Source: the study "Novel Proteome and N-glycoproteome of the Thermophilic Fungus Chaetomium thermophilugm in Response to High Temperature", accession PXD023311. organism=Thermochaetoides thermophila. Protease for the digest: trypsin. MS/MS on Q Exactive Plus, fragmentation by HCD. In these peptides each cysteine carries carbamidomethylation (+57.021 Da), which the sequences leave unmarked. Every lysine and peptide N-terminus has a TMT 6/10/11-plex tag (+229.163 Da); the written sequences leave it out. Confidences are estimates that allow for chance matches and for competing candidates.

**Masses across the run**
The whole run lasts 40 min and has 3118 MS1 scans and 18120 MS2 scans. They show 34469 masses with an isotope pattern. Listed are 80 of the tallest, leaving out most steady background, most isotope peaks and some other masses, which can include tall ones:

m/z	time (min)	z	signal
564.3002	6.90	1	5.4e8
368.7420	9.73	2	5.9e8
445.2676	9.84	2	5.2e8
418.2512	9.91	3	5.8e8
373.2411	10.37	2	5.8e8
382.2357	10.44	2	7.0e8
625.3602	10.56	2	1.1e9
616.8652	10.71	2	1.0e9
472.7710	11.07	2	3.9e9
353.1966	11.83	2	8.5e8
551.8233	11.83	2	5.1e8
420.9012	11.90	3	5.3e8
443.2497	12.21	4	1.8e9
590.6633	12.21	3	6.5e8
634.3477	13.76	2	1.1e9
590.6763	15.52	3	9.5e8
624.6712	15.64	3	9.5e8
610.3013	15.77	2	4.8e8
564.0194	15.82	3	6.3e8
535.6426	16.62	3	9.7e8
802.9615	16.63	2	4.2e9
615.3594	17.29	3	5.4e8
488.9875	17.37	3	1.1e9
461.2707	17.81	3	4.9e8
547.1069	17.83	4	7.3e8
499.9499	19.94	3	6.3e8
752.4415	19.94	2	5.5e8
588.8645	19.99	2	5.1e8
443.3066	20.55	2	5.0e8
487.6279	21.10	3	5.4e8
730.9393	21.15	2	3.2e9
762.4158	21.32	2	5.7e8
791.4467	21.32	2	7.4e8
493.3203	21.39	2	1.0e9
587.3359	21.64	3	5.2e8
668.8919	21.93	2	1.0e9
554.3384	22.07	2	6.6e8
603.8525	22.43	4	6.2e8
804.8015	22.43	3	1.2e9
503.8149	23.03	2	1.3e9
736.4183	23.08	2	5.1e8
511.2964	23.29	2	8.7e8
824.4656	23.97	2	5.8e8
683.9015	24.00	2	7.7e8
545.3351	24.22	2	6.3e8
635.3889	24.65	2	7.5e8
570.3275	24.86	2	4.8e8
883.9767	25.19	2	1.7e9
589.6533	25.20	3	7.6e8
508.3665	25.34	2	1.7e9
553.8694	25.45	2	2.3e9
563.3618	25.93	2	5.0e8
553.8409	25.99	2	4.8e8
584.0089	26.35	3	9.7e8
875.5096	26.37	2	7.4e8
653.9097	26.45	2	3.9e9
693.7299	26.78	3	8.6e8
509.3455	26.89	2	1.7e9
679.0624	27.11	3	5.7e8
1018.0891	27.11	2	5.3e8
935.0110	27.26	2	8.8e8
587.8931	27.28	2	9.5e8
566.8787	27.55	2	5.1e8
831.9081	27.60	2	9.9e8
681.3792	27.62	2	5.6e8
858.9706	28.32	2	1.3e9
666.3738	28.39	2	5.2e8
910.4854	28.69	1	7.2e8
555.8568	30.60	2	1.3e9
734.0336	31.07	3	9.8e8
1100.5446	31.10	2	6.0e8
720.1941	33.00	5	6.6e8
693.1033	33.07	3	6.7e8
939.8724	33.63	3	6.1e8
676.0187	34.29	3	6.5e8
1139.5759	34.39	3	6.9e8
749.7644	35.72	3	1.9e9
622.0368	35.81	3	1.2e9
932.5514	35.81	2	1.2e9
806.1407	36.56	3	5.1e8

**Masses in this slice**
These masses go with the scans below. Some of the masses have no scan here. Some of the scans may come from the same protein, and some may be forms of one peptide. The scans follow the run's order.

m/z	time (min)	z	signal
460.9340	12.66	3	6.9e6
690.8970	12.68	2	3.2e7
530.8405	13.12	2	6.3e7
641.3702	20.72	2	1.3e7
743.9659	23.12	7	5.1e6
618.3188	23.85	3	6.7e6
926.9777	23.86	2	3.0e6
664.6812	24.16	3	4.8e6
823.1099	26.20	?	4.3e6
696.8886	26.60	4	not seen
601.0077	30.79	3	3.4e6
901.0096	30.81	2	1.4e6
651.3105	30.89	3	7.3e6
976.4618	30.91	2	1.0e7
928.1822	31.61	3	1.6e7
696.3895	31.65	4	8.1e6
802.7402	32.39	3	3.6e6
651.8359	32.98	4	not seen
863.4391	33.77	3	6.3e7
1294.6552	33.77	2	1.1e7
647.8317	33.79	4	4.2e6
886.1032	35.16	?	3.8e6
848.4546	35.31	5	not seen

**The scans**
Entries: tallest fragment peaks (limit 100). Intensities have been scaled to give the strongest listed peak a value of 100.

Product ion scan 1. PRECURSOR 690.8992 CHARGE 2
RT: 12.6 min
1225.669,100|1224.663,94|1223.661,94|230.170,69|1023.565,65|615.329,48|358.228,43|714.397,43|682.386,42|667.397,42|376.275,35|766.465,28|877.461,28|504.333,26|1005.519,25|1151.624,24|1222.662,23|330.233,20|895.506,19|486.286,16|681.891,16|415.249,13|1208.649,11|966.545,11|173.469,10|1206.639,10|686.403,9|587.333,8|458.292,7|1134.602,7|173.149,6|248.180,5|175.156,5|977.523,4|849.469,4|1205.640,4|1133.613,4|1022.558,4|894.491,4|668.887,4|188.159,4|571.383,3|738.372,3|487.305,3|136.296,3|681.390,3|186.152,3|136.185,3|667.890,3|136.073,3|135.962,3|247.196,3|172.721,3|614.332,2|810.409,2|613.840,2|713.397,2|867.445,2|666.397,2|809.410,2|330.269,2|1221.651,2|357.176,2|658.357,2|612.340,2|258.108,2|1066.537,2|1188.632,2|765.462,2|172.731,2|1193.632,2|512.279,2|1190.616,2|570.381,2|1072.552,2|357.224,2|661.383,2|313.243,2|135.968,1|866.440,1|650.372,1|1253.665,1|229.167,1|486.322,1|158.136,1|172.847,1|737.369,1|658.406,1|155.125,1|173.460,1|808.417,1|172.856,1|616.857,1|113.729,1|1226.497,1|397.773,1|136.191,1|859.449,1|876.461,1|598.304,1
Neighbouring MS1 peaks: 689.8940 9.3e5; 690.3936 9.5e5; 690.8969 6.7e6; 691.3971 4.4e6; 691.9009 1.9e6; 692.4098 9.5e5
Putative peptide: QGAEVYQK
Match confidence: confident, 99%
Not ruled out: none in contention
From: Enolase (CTHT_0067300, G0SGR6, Chaetomium thermophilum)
Peak annotations:
imm. Y 136.073
intact tag 230.170
internal GAE 258.108
a1 330.233
internal GAEV 357.176
b1 358.228
y1 376.275
b2 415.249
a3 458.292
b3 486.286
y2-H2O 486.322
y2-NH3 487.305
y2 504.333
a4 587.333
b4-NH3 598.304
b4 615.329
y3-NH3 650.372
y3 667.397
prec-H2O 2+ 681.891
prec-NH3 2+ 682.386
a5 686.403
b5 714.397
y4 766.465
a6 849.469
b6-H2O 859.449
b6 877.461
y5 895.506
y6 966.545
a7 977.523
b7 1005.519
y7 1023.565

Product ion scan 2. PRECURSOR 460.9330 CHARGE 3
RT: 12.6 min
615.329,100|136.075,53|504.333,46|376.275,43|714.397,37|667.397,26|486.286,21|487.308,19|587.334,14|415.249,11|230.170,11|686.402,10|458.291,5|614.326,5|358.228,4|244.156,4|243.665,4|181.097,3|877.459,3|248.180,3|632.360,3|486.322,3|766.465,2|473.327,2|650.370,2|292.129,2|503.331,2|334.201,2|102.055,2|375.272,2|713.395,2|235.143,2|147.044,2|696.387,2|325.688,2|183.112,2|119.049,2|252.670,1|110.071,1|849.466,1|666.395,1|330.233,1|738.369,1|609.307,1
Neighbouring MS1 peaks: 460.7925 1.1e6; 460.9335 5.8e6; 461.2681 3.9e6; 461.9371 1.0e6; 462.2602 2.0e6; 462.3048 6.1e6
Same neutral mass as scan 1, in a different charge state and at about the same time. Shared peaks include that scan's b3, b4, b5, b6, y1, y2, y3 and y4.
Putative peptide: QGAEVYQK
Match confidence: confident, 99%
Not ruled out: none in contention
From: Enolase (CTHT_0067300, G0SGR6, Chaetomium thermophilum)
Peak annotations:
imm. E 102.055
imm. Y 136.075
intact tag 230.170
y2-NH3 2+ 244.156
y2 2+ 252.670
internal YQ 292.129
y3-NH3 2+ 325.688
a1 330.233
y3 2+ 334.201
b1 358.228
y1 376.275
b2 415.249
a3 458.291
b3 486.286
y2-H2O 486.322
y2-NH3 487.308
y2 504.333
a4 587.334
b4 615.329
y3-NH3 650.370
y3 667.397
a5 686.402
b5-H2O 696.387
b5 714.397
y4 766.465
a6 849.466
b6 877.459

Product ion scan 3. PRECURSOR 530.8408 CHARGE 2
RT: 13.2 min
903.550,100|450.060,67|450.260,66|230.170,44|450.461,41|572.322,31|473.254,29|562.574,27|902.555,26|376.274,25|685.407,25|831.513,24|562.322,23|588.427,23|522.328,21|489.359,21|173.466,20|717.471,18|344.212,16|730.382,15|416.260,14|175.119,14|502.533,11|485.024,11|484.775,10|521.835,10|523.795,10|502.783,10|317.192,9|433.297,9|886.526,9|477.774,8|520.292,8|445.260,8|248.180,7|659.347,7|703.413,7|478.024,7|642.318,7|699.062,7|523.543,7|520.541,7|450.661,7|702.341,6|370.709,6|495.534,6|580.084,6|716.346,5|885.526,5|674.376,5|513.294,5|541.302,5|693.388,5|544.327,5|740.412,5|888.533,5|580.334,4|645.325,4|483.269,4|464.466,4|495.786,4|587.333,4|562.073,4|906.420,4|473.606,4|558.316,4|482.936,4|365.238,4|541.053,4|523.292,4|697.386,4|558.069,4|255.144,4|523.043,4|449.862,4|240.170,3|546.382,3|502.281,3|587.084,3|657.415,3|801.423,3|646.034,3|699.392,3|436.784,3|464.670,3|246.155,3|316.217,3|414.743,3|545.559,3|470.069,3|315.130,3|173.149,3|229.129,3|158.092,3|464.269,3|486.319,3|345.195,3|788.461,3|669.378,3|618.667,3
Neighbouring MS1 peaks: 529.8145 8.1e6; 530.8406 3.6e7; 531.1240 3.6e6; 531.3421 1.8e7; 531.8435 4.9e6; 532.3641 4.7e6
Putative peptide: no peptide assigned

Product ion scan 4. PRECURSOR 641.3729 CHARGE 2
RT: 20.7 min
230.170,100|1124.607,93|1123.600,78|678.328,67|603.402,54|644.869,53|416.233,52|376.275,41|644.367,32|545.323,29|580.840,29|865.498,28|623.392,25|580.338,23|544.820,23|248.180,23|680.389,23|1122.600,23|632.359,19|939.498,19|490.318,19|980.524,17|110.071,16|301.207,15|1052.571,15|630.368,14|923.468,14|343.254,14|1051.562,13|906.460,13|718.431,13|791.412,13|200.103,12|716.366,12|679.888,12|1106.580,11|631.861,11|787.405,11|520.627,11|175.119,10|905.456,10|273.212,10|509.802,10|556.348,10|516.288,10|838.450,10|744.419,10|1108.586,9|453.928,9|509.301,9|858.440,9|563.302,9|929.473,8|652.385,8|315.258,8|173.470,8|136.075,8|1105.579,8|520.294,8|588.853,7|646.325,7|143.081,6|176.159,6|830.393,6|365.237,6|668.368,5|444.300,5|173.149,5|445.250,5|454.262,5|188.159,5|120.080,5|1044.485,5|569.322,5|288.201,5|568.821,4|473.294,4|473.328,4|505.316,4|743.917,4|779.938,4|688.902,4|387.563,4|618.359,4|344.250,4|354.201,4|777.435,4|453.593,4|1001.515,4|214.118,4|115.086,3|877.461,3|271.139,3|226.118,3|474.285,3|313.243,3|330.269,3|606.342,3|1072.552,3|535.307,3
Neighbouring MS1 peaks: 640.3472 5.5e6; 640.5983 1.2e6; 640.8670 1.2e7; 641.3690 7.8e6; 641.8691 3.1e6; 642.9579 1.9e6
Putative peptide: ADFDLNK at M+1
Match confidence: leaning, 80%
Not ruled out: none in contention
Peak annotations:
imm. F 120.080
intact tag 230.170
a1 273.212
b1 301.207
y1 376.275
b2 416.233
y2-NH3 473.294
y2 490.318
a3 535.307
b3 563.302
y3 603.402
prec-H2O 2+ 631.861
prec-H2O 2+ isotope 632.359
b4 678.328
y4 718.431
b5 791.412
y5 865.498
a6 877.461
b6 905.456
b6 isotope 906.460
y6 980.524

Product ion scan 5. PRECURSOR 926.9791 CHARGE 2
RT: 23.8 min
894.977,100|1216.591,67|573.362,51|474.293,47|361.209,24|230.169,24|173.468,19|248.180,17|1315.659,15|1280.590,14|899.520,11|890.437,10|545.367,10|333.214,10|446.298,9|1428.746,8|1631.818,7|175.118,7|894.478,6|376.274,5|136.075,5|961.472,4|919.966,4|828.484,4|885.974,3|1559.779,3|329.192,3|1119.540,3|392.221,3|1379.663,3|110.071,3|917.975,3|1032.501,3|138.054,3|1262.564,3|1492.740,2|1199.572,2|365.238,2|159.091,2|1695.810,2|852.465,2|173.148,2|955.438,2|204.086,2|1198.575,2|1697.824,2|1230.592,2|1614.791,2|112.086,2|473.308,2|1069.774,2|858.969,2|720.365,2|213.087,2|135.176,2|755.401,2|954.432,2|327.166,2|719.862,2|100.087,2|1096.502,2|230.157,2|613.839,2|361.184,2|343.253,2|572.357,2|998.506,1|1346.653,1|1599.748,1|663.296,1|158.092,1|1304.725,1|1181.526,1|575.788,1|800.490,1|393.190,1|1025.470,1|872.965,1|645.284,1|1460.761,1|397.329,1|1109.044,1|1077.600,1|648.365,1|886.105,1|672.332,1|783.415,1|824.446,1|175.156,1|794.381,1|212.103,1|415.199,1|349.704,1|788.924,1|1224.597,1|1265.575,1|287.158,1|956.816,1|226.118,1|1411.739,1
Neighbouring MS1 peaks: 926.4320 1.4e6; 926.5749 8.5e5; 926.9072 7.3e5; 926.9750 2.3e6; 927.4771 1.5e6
Putative peptide: MIVPSAAPTFSEAM[Oxidation]R
Match confidence: confident, 99%
Not ruled out: none in contention
From: Enolase (CTHT_0067300, G0SGR6, Chaetomium thermophilum)
Peak annotations:
imm. R-NH3 112.086
y1-NH3 158.092
y1 175.118
intact tag 230.169
internal PSAA 327.166
y3-CH4SO 329.192
a1 333.214
b1 361.209
y3 393.190
a2 446.298
b2 474.293
a3 545.367
b3 573.362
a6 800.490
b6 828.484
y8-CH4SO 890.437
prec-CH4SO 2+ 894.977
b7 899.520
prec-H2O 2+ 917.975
y8 954.432
y8 isotope 955.438
y9-CH4SO 961.472
y9 1025.470
y10-CH4SO 1032.501
y10 1096.502
y11-CH4SO 1119.540
y12-CH4SO 1216.591
y12 1280.590
y13-CH4SO 1315.659
y13 1379.663
y14-CH4SO 1428.746
b12 1460.761
y14 1492.740

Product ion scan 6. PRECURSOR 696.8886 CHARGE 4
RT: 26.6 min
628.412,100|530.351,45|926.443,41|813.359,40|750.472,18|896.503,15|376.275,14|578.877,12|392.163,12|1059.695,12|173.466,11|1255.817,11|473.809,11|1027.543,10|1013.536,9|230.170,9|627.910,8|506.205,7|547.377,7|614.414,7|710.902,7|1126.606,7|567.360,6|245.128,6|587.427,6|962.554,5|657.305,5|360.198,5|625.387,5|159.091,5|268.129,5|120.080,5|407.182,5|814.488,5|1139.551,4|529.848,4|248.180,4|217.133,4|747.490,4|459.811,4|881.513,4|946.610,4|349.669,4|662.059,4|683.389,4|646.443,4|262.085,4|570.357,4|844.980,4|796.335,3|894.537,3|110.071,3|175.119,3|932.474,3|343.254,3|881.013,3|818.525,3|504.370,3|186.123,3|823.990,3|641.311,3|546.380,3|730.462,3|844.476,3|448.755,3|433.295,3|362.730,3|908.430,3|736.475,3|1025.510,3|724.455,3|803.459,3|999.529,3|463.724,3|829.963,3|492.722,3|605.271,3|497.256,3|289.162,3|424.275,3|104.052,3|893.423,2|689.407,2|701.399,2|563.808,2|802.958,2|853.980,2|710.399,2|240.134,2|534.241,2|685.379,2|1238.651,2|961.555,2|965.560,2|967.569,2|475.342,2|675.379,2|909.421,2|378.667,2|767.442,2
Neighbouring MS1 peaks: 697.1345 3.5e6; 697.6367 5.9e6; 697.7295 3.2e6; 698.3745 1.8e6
Putative peptide: KPYVLPVPFM[Oxidation]NVLNGGSHAGGR
Match confidence: confident, 99%
Not ruled out: none in contention
From: Enolase (CTHT_0067300, G0SGR6, Chaetomium thermophilum)
Peak annotations:
imm. M 104.052
imm. H 110.071
imm. F 120.080
y1 175.119
intact tag 230.170
y3 289.162
y8 2+ 349.669
y4 360.198
internal PFM[Oxidation] 392.163
b3 2+ 424.275
b4 2+ 473.809
y5 497.256
internal PFM[Oxidation]N 506.205
b5 2+ 530.351
b6 2+ 578.877
b1 587.427
internal PFM[Oxidation]NV 605.271
b7 2+ 628.412
y7 641.311
b9 2+ 750.472
b10 2+ 823.990
b11 2+ 881.013
b11 2+ isotope 881.513
y10-NH3 908.430
b4 946.610
b5 1059.695
b7 1255.817

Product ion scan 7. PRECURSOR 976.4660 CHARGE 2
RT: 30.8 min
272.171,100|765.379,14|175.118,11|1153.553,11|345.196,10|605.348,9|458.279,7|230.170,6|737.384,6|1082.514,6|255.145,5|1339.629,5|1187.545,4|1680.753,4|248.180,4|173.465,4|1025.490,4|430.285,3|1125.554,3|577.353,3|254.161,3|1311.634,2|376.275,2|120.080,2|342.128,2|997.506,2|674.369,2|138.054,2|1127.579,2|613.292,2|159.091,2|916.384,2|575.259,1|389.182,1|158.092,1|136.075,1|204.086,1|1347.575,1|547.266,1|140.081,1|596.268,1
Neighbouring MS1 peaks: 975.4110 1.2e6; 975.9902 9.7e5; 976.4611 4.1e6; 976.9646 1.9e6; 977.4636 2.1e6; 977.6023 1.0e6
Putative peptide: DLFCPYGAWPEDPR
Match confidence: confident, 99%
Not ruled out: none in contention
From: Methyltransferase-like protein (CTHT_0018290, G0S2S3, Chaetomium thermophilum)
Peak annotations:
imm. F 120.080
imm. Y 136.075
y1-NH3 158.092
imm. W 159.091
y1 175.118
intact tag 230.170
y2-H2O 254.161
y2-NH3 255.145
y2 272.171
internal PED 342.128
b1 345.196
internal PYGA 389.182
a2 430.285
b2 458.279
internal PYGAW 575.259
a3 577.353
y5-NH3 596.268
b3 605.348
y5 613.292
a4 737.384
b4 765.379
b6 1025.490
b7 1082.514
a8 1125.554
b8 1153.553
y10 1187.545
a9 1311.634
b9 1339.629
y11 1347.575
b12 1680.753

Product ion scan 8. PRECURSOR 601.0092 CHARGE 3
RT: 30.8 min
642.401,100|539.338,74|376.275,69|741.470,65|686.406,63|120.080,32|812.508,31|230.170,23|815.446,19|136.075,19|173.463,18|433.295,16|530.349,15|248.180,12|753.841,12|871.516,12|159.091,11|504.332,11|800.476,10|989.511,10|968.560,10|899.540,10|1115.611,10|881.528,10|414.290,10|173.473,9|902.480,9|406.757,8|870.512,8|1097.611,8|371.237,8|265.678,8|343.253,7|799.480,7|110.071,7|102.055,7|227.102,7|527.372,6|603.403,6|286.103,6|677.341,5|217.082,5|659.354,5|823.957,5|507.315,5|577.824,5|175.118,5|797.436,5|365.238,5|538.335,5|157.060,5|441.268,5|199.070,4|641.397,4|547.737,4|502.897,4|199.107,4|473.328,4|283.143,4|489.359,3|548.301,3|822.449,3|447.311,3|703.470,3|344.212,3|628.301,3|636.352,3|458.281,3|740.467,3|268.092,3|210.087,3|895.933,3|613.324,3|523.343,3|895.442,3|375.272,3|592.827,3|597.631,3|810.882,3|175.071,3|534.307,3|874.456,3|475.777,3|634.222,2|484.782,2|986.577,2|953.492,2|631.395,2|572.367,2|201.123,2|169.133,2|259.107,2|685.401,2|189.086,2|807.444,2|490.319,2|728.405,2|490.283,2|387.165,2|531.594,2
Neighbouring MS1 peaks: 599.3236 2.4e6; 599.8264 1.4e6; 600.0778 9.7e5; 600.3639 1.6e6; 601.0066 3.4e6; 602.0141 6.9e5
Putative peptide: IALDVASSEFYK
Match confidence: confident, 99%
Not ruled out: none in contention
From: Enolase (CTHT_0067300, G0SGR6, Chaetomium thermophilum)
Peak annotations:
imm. E 102.055
imm. F 120.080
imm. Y 136.075
internal SS-H2O 157.060
internal SS 175.071
internal SE-CO 189.086
internal SE-H2O 199.070
internal SE 217.082
intact tag 230.170
b1 343.253
y1 376.275
b2 414.290
b3 527.372
y2 539.338
b4 642.401
y3 686.406
b5 741.470
y4-H2O 797.436
b6 812.508
y4 815.446
b7-H2O 881.528
b7 899.540
y5 902.480
b8-H2O 968.560
b8 986.577
y6 989.511
b9-H2O 1097.611
b9 1115.611

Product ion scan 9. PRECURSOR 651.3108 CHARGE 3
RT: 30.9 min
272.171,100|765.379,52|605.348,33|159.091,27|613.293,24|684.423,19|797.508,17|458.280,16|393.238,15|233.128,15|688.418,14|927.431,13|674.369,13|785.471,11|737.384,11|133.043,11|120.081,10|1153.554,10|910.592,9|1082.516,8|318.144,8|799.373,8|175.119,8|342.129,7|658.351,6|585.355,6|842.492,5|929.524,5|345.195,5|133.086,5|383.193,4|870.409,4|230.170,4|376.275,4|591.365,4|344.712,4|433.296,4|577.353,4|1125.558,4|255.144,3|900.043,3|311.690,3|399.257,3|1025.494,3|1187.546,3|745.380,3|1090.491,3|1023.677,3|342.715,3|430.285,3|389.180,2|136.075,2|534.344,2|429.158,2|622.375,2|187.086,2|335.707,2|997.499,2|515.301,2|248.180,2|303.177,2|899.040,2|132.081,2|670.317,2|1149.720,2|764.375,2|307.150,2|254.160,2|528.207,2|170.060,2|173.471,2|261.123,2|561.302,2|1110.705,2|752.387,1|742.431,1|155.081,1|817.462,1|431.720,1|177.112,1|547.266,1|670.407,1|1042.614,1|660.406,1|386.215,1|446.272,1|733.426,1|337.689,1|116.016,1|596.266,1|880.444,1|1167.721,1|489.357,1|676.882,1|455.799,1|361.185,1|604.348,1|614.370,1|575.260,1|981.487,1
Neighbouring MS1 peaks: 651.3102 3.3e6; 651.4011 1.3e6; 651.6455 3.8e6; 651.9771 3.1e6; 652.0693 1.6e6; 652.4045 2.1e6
The same neutral mass as scan 7, in a different charge state and at about the same time. The peaks in common include that scan's b4, b6, b7, b8, y1, y2, y5 and y10.
Putative peptide: DLFCPYGAWPEDPR
Match confidence: confident, 99%
Not ruled out: none in contention
From: Methyltransferase-like protein (CTHT_0018290, G0S2S3, Chaetomium thermophilum)
Peak annotations:
imm. F 120.081
imm. C(cam) 133.043
imm. Y 136.075
imm. W 159.091
y1 175.119
intact tag 230.170
internal PY-CO 233.128
y2-H2O 254.160
y2-NH3 255.144
internal PY 261.123
y2 272.171
y5 2+ 307.150
internal PYG 318.144
internal PED 342.129
b1 345.195
internal PYGA 389.180
a2 430.285
b2 458.280
internal WPED 528.207
internal PYGAW 575.260
a3 577.353
y5-NH3 596.266
b3 605.348
y5 613.293
a4 737.384
b4 765.379
y6 799.373
y7 870.409
y8 927.431
a6 997.499
b6 1025.494
b7 1082.516
y9 1090.491
a8 1125.558
b8 1153.554
y10 1187.546

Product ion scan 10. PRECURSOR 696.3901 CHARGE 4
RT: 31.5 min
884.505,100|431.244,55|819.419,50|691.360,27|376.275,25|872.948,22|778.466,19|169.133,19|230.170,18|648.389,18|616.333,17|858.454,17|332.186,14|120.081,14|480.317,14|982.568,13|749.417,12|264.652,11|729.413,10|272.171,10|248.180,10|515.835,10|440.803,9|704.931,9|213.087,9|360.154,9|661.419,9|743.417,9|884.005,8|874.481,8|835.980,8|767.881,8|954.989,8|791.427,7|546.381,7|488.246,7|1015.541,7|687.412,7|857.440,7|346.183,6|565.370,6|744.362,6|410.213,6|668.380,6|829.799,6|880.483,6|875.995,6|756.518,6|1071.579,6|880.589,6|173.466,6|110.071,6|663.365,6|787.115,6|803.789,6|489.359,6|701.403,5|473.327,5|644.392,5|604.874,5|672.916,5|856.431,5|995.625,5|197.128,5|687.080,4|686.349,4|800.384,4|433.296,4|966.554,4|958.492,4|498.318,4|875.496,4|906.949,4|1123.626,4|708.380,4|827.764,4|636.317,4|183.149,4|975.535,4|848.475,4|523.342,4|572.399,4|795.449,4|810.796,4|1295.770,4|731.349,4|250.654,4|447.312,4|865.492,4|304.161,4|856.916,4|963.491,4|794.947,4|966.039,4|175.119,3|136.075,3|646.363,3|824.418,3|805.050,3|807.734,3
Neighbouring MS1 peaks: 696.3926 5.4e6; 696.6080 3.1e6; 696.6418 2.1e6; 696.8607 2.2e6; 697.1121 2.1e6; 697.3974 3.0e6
Putative peptide: SNPYQPVPDFLSNVDKFK
Match confidence: confident, 99%
Not ruled out: none in contention
From: homocitrate synthase (CTHT_0044760, G0S969, Chaetomium thermophilum)
Peak annotations:
imm. F 120.081
imm. Y 136.075
internal PV-CO 169.133
internal PV 197.128
internal PD 213.087
intact tag 230.170
internal PDF 360.154
y1 376.275
b2 431.244
y3 2+ 440.803
y4 2+ 498.318
y2 523.342
y6 2+ 604.874
y7 2+ 648.389
a4 663.365
b4 691.360
y8 2+ 704.931
y9 2+ 778.466
a5 791.427
b5 819.419
y10 2+ 835.980
y11-H2O 2+ 875.496
y11-NH3 2+ 875.995
y11 2+ 884.505
y13 2+ 982.568
y4 995.625
b7 1015.541
y7 1295.770

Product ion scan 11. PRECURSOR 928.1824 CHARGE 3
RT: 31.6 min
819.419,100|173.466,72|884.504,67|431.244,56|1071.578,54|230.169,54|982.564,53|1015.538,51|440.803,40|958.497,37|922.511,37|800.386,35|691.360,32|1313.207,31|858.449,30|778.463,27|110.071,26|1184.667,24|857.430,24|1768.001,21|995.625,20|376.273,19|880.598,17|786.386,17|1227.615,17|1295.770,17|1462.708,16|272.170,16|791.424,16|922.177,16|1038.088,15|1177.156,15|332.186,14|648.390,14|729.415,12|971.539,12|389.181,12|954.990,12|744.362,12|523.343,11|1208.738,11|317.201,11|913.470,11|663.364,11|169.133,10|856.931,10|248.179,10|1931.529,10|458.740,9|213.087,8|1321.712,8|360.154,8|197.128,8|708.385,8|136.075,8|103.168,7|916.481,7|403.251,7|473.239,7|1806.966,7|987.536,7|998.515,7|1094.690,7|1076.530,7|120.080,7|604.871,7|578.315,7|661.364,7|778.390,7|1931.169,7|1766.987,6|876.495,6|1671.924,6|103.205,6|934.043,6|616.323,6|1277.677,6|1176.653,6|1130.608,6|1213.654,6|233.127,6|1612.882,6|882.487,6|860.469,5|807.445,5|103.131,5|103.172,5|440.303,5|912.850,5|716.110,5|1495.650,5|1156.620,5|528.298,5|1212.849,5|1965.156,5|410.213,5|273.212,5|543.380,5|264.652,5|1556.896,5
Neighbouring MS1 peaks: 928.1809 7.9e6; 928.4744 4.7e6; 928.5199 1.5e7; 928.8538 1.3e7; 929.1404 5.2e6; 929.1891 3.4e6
Same neutral mass as scan 10, in a different charge state and at about the same time. The peaks in common include that scan's y3 2+, y4, y6 2+, y7, y7 2+, y9 2+, y11 2+ and y13 2+.
Putative peptide: SNPYQPVPDFLSNVDKFK
Match confidence: confident, 99%
Not ruled out: none in contention
From: homocitrate synthase (CTHT_0044760, G0S969, Chaetomium thermophilum)
Peak annotations:
imm. F 120.080
imm. Y 136.075
internal PV-CO 169.133
internal PV 197.128
internal PD 213.087
intact tag 230.169
b1 317.201
internal PDF 360.154
y1 376.273
internal PYQ 389.181
a2 403.251
b2 431.244
y3 2+ 440.803
internal PDFL 473.239
y2 523.343
b3 528.298
y6 2+ 604.871
y7 2+ 648.390
a4 663.364
b4 691.360
y9 2+ 778.463
a5 791.424
b5 819.419
y3 880.598
y11 2+ 884.504
prec-H2O 3+ 922.177
prec-NH3 3+ 922.511
y12 2+ 934.043
y13 2+ 982.564
y4 995.625
b7-NH3 998.515
b7 1015.538
y14-NH3 2+ 1038.088
y5 1094.690
b16 2+ 1130.608
y16 2+ 1176.653
y16 2+ isotope 1177.156
y6 1208.738
b9 1227.615
y7 1295.770
y11 1768.001

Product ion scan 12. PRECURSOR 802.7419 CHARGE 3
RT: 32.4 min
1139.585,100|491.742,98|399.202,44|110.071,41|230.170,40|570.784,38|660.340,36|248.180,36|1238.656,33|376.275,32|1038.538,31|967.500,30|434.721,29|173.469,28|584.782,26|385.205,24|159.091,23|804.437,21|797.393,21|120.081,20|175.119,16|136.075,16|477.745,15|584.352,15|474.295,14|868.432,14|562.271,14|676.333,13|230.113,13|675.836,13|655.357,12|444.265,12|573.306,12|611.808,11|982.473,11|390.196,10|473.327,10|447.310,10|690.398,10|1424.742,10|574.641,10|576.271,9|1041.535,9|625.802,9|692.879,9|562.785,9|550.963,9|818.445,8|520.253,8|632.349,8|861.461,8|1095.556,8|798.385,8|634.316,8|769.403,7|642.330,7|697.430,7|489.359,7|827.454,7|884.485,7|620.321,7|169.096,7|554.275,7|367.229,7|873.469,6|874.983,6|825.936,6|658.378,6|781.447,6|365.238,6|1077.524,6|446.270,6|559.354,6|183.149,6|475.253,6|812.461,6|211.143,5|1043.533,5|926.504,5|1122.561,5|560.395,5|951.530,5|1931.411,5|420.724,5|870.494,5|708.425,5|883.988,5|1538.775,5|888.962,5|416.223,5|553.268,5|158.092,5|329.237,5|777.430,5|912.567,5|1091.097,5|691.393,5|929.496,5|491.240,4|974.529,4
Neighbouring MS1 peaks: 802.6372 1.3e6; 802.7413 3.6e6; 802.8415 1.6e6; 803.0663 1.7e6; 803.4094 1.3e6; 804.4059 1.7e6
Putative peptide: VDESHANWVTAYNMLTGIR
Match confidence: confident, 99%
Not ruled out: none in contention
From: 1-phosphatidylinositol-4-phosphate 5-kinase (CTHT_0016710, G0S2C1, Chaetomium thermophilum)
Peak annotations:
imm. H 110.071
imm. Y 136.075
y1-NH3 158.092
imm. W 159.091
y1 175.119
intact tag 230.170
b1 329.237
b5-H2O 2+ 390.196
b5 2+ 399.202
b6 2+ 434.721
b2 444.265
y4 446.270
y8-H2O 2+ 475.253
b7 2+ 491.742
y5 559.354
b3 573.306
b8-NH3 2+ 576.271
b8 2+ 584.782
b9-NH3 2+ 625.802
b9 2+ 634.316
b4-H2O 642.330
b4 660.340
b10-H2O 2+ 675.836
b10-NH3 2+ 676.333
y6 690.398
a5 769.403
b5 797.393
y7 804.437
b6 868.432
y8 967.500
b7 982.473
y9 1038.538
y10-NH3 1122.561
y10 1139.585
y11 1238.656
y12 1424.742
y13 1538.775

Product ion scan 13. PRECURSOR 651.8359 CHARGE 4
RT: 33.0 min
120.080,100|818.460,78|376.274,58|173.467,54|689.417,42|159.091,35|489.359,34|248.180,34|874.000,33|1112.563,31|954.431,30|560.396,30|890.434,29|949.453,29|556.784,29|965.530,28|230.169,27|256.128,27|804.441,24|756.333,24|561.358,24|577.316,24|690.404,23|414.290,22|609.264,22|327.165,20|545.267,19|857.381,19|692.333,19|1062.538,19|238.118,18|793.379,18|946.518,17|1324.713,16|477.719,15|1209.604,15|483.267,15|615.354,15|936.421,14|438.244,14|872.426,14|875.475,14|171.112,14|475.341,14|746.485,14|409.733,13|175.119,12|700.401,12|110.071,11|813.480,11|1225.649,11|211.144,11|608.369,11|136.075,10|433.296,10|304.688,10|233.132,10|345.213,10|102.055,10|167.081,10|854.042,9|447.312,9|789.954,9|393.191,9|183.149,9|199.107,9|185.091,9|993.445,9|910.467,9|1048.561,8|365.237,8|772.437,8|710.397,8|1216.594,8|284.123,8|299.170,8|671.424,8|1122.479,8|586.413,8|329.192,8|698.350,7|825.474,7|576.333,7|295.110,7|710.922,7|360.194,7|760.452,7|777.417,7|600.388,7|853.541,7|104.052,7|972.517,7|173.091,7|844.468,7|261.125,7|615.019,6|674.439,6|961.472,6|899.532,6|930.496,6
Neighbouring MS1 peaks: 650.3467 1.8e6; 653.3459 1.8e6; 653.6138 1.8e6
Against scan 5, this peptide measures about 751.37 Da heavier. The peaks in common include that scan's y1, y3 and y8. Shifted by that mass: that scan's b1 to 1112.563 (b7 here), b2 to 1225.649 (b8 here), b3 to 1324.713 (b9 here).
Putative peptide: LAFQEFM[Oxidation]IVPSAAPTFSEAM[Oxidation]R
Match confidence: fairly confident, 90%
Not ruled out: none in contention
From: Enolase (CTHT_0067300, G0SGR6, Chaetomium thermophilum)
Peak annotations:
imm. E 102.055
imm. M 104.052
imm. F 120.080
y1 175.119
intact tag 230.169
internal PSA-H2O 238.118
internal PSA 256.128
internal PSAA 327.165
y3-CH4SO 329.192
internal M[Oxidation]IV 360.194
y3 393.191
b2 414.290
y8 2+ 477.719
y5-CH4SO 545.267
b3 561.358
y5 609.264
b4 689.417
y6-CH4SO 692.333
y6 756.333
y7-CH4SO 793.379
b5 818.460
y7 857.381
y8-CH4SO 890.434
y8-H2O 936.421
y8 954.431
y9-CH4SO 961.472
b6 965.530
b7-CH4SO 1048.561
b7 1112.563
y12-CH4SO 1216.594
b8 1225.649
b9 1324.713

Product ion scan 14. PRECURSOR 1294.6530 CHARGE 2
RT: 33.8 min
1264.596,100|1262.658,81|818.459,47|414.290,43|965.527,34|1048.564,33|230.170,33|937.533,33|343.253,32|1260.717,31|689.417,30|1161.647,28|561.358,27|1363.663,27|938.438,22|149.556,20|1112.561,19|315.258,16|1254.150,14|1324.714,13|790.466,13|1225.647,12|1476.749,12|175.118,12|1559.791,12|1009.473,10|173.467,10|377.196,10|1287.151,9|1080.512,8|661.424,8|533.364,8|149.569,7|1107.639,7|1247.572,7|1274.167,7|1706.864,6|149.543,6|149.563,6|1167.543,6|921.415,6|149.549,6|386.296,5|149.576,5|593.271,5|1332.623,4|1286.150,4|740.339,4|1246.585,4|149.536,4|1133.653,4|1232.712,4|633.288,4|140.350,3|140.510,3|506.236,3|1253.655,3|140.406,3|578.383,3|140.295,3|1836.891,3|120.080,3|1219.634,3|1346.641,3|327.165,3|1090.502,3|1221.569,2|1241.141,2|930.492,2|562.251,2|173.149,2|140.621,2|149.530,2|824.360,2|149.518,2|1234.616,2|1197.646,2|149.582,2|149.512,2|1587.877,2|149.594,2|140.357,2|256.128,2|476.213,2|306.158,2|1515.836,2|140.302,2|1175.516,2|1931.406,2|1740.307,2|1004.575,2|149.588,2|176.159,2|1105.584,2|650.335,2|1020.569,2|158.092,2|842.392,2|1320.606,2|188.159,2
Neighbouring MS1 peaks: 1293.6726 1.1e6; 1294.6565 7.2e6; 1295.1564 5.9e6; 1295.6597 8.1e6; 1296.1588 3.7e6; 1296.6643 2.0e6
Relative to scan 13, this peptide measures about 16.02 Da lighter. The peaks in common include scan 13's b3, b4, b5, b6, b7, b8, b9 and y1.
Putative peptide: LAFQEFM[Oxidation]IVPSAAPTFSEAMR
Match confidence: confident, 99%
Not ruled out: none in contention
From: Enolase (CTHT_0067300, G0SGR6, Chaetomium thermophilum)
Peak annotations:
imm. F 120.080
y1-NH3 158.092
y1 175.118
intact tag 230.170
internal PSA 256.128
y2 306.158
a1 315.258
internal PSAA 327.165
b1 343.253
y3 377.196
a2 386.296
b2 414.290
internal AFQE 476.213
y4 506.236
a3 533.364
b3 561.358
internal PTFSE 562.251
y5 593.271
internal PTFSEA 633.288
a4 661.424
b4 689.417
y6 740.339
a5 790.466
b5 818.459
y7-NH3 824.360
y8-NH3 921.415
a6 937.533
y8 938.438
b6 965.527
y9 1009.473
b7-CH4SO 1048.564
y10 1080.512
b7 1112.561
b8-CH4SO 1161.647
y11 1167.543
a8 1197.646
b8 1225.647
y12-H2O 1246.585
y12-NH3 1247.572
b9-CH4SO 1260.717
prec-CH4SO 2+ 1262.658
y12 1264.596
prec-NH3 2+ 1286.150
b9 1324.714
y13-NH3 1346.641
y13 1363.663
y14 1476.749
b12-CH4SO 1515.836
y15-CH4SO 1559.791
y16-CH4SO 1706.864

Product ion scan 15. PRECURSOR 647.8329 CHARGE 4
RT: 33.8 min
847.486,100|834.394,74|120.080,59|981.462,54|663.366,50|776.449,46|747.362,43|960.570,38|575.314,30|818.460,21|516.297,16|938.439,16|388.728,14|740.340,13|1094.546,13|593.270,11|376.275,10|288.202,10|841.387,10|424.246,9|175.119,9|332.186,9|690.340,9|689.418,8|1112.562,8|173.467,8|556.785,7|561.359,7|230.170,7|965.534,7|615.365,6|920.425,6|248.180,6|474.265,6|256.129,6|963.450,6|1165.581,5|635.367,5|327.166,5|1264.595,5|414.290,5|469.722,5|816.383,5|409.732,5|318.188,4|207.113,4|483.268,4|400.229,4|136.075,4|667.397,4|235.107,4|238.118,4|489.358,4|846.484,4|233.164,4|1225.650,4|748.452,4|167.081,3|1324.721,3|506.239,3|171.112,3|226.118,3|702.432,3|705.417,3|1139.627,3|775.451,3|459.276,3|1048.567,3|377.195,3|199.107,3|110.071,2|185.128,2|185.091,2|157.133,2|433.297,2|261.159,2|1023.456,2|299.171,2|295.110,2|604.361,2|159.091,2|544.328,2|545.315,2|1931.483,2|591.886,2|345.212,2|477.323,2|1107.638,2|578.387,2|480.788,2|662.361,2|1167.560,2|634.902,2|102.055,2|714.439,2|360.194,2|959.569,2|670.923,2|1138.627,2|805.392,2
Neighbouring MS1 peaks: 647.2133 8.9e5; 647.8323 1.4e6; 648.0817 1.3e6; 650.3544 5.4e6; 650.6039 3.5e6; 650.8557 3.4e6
Same neutral mass as scan 14, at another charge and at about the same time. Shared peaks include scan 14's b9, y1, y3, y4, y5, y6, y8 and y12.
Putative peptide: LAFQEFM[Oxidation]IVPSAAPTFSEAMR
Match confidence: confident, 99%
Not ruled out: none in contention
From: Enolase (CTHT_0067300, G0SGR6, Chaetomium thermophilum)
Peak annotations:
imm. E 102.055
imm. F 120.080
y1 175.119
intact tag 230.170
internal PSA-H2O 238.118
internal PSA 256.129
internal PSAA 327.166
internal M[Oxidation]IV 360.194
y3 377.195
b2 414.290
y8 2+ 469.722
y4 506.239
b3 561.359
y5 593.270
b4 689.418
y6 740.340
b5 818.460
y7 841.387
y8-H2O 920.425
y8 938.439
b6 965.534
b7-CH4SO 1048.567
b7-H2O 1094.546
b7 1112.562
b8 1225.650
y12 1264.595
b9 1324.721
Probable co-eluting peptide: TQGFLALFSGDTGEIR (3+, m/z 647.68): y2 288.202, b2 459.276, y4 474.265, b3 516.297, y5 575.314, b4 663.366, y6 690.340, y7 747.362, b5 776.449, y8 834.394, b6 847.486, b7 960.570, y9 981.462, b8 1107.638, y11 1165.581

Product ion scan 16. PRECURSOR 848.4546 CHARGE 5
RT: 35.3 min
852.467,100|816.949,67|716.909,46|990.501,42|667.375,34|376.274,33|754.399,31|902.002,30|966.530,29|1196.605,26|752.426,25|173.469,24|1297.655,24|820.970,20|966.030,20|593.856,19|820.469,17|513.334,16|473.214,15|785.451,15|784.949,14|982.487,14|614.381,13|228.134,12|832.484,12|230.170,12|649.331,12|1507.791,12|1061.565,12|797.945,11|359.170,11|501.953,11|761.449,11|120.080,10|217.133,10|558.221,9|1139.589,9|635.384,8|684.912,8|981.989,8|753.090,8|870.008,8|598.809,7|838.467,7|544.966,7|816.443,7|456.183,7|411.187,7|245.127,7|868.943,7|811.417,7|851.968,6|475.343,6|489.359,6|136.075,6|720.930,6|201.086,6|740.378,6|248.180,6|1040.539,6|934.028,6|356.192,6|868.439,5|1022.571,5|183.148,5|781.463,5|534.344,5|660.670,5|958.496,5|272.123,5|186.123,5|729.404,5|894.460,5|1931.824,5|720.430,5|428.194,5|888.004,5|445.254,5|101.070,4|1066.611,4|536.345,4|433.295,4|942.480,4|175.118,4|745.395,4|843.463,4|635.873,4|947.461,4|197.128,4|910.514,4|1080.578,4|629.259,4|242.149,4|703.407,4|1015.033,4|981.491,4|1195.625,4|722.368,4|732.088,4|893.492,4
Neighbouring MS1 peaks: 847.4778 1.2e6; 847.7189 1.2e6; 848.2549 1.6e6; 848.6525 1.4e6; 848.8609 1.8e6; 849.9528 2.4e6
Putative peptide: LKEIEDM[Oxidation]VAEAVQINVPFNNPITGFCAFTHK at M+2
Match confidence: fairly confident, 95%
Not ruled out: none in contention
From: homocitrate synthase (CTHT_0044760, G0S969, Chaetomium thermophilum)
Peak annotations:
imm. Q 101.070
imm. F 120.080
internal VP 197.128
internal AE 201.086
internal PF-CO 217.133
internal VQ 228.134
intact tag 230.170
internal QI 242.149
internal PF 245.127
internal AEA 272.123
internal QIN 356.192
internal PFN 359.170
y1 376.274
internal PFNN 473.214
y2 513.334
b5 2+ 536.345
b6 2+ 593.856
y8 2+ 598.809
y3 614.381
y9 2+ 649.331
y15 3+ 660.670
b7 2+ 667.375
b8 2+ 716.909
y11-H2O 2+ 745.395
b9 2+ 752.426
y11 2+ 754.399
y4 761.449
y12 2+ 811.417
b10 2+ 816.949
y5 832.484
b11-H2O 2+ 843.463
b11 2+ 852.467
y13 2+ 868.439
y13 2+ isotope 868.943
b12-NH3 2+ 893.492
b12 2+ 902.002
b13 2+ 966.030
b13 2+ isotope 966.530
y15-H2O 2+ 981.491
y15-NH3 2+ 981.989
y15-NH3 2+ isotope 982.487
y15 2+ 990.501
b14 2+ 1022.571
y7 1139.589
y8 1196.605
y9 1297.655
y11 1507.791

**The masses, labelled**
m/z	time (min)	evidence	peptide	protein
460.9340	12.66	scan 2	QGAEVYQK	Enolase (G0SGR6)
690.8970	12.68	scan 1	QGAEVYQK	Enolase (G0SGR6)
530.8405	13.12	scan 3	no label	-
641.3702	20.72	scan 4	ADFDLNK at M+1 (uncertain)	-
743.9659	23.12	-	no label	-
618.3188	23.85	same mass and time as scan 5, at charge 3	MIVPSAAPTFSEAM[Oxidation]R	Enolase (G0SGR6)
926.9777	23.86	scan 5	MIVPSAAPTFSEAM[Oxidation]R	Enolase (G0SGR6)
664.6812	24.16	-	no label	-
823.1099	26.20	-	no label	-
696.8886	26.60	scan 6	KPYVLPVPFM[Oxidation]NVLNGGSHAGGR	Enolase (G0SGR6)
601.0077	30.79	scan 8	IALDVASSEFYK	Enolase (G0SGR6)
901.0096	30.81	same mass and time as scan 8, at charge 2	IALDVASSEFYK	Enolase (G0SGR6)
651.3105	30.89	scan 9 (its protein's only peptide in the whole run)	DLFCPYGAWPEDPR	Methyltransferase-like protein (G0S2S3) (rests on one peptide)
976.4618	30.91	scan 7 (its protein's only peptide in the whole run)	DLFCPYGAWPEDPR	Methyltransferase-like protein (G0S2S3) (rests on one peptide)
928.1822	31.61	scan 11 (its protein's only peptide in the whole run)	SNPYQPVPDFLSNVDKFK	homocitrate synthase (G0S969) (rests on one peptide)
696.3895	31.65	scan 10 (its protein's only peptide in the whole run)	SNPYQPVPDFLSNVDKFK	homocitrate synthase (G0S969) (rests on one peptide)
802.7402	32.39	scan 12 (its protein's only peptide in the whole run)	VDESHANWVTAYNMLTGIR	1-phosphatidylinositol-4-phosphate 5-kinase (G0S2C1) (rests on one peptide)
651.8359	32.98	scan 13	LAFQEFM[Oxidation]IVPSAAPTFSEAM[Oxidation]R	Enolase (G0SGR6)
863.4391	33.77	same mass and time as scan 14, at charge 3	LAFQEFM[Oxidation]IVPSAAPTFSEAMR	Enolase (G0SGR6)
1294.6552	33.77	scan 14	LAFQEFM[Oxidation]IVPSAAPTFSEAMR	Enolase (G0SGR6)
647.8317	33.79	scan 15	LAFQEFM[Oxidation]IVPSAAPTFSEAMR	Enolase (G0SGR6)
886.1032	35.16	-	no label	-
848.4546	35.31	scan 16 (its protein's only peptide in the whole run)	LKEIEDM[Oxidation]VAEAVQINVPFNNPITGFCAFTHK at M+2	homocitrate synthase (G0S969) (rests on one peptide)

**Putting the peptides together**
- Scans 1, 2, 5, 6, 8, 13, 14 and 15: 5 peptides of Enolase (CTHT_0067300, G0SGR6, Chaetomium thermophilum). These scans cover residues 142-192 and 243-254 of its 438 residues.
- Scans 10, 11 and 16: 2 peptides of homocitrate synthase (CTHT_0044760, G0S969, Chaetomium thermophilum). These scans cover residues 23-40 and 291-321 of its 437 residues.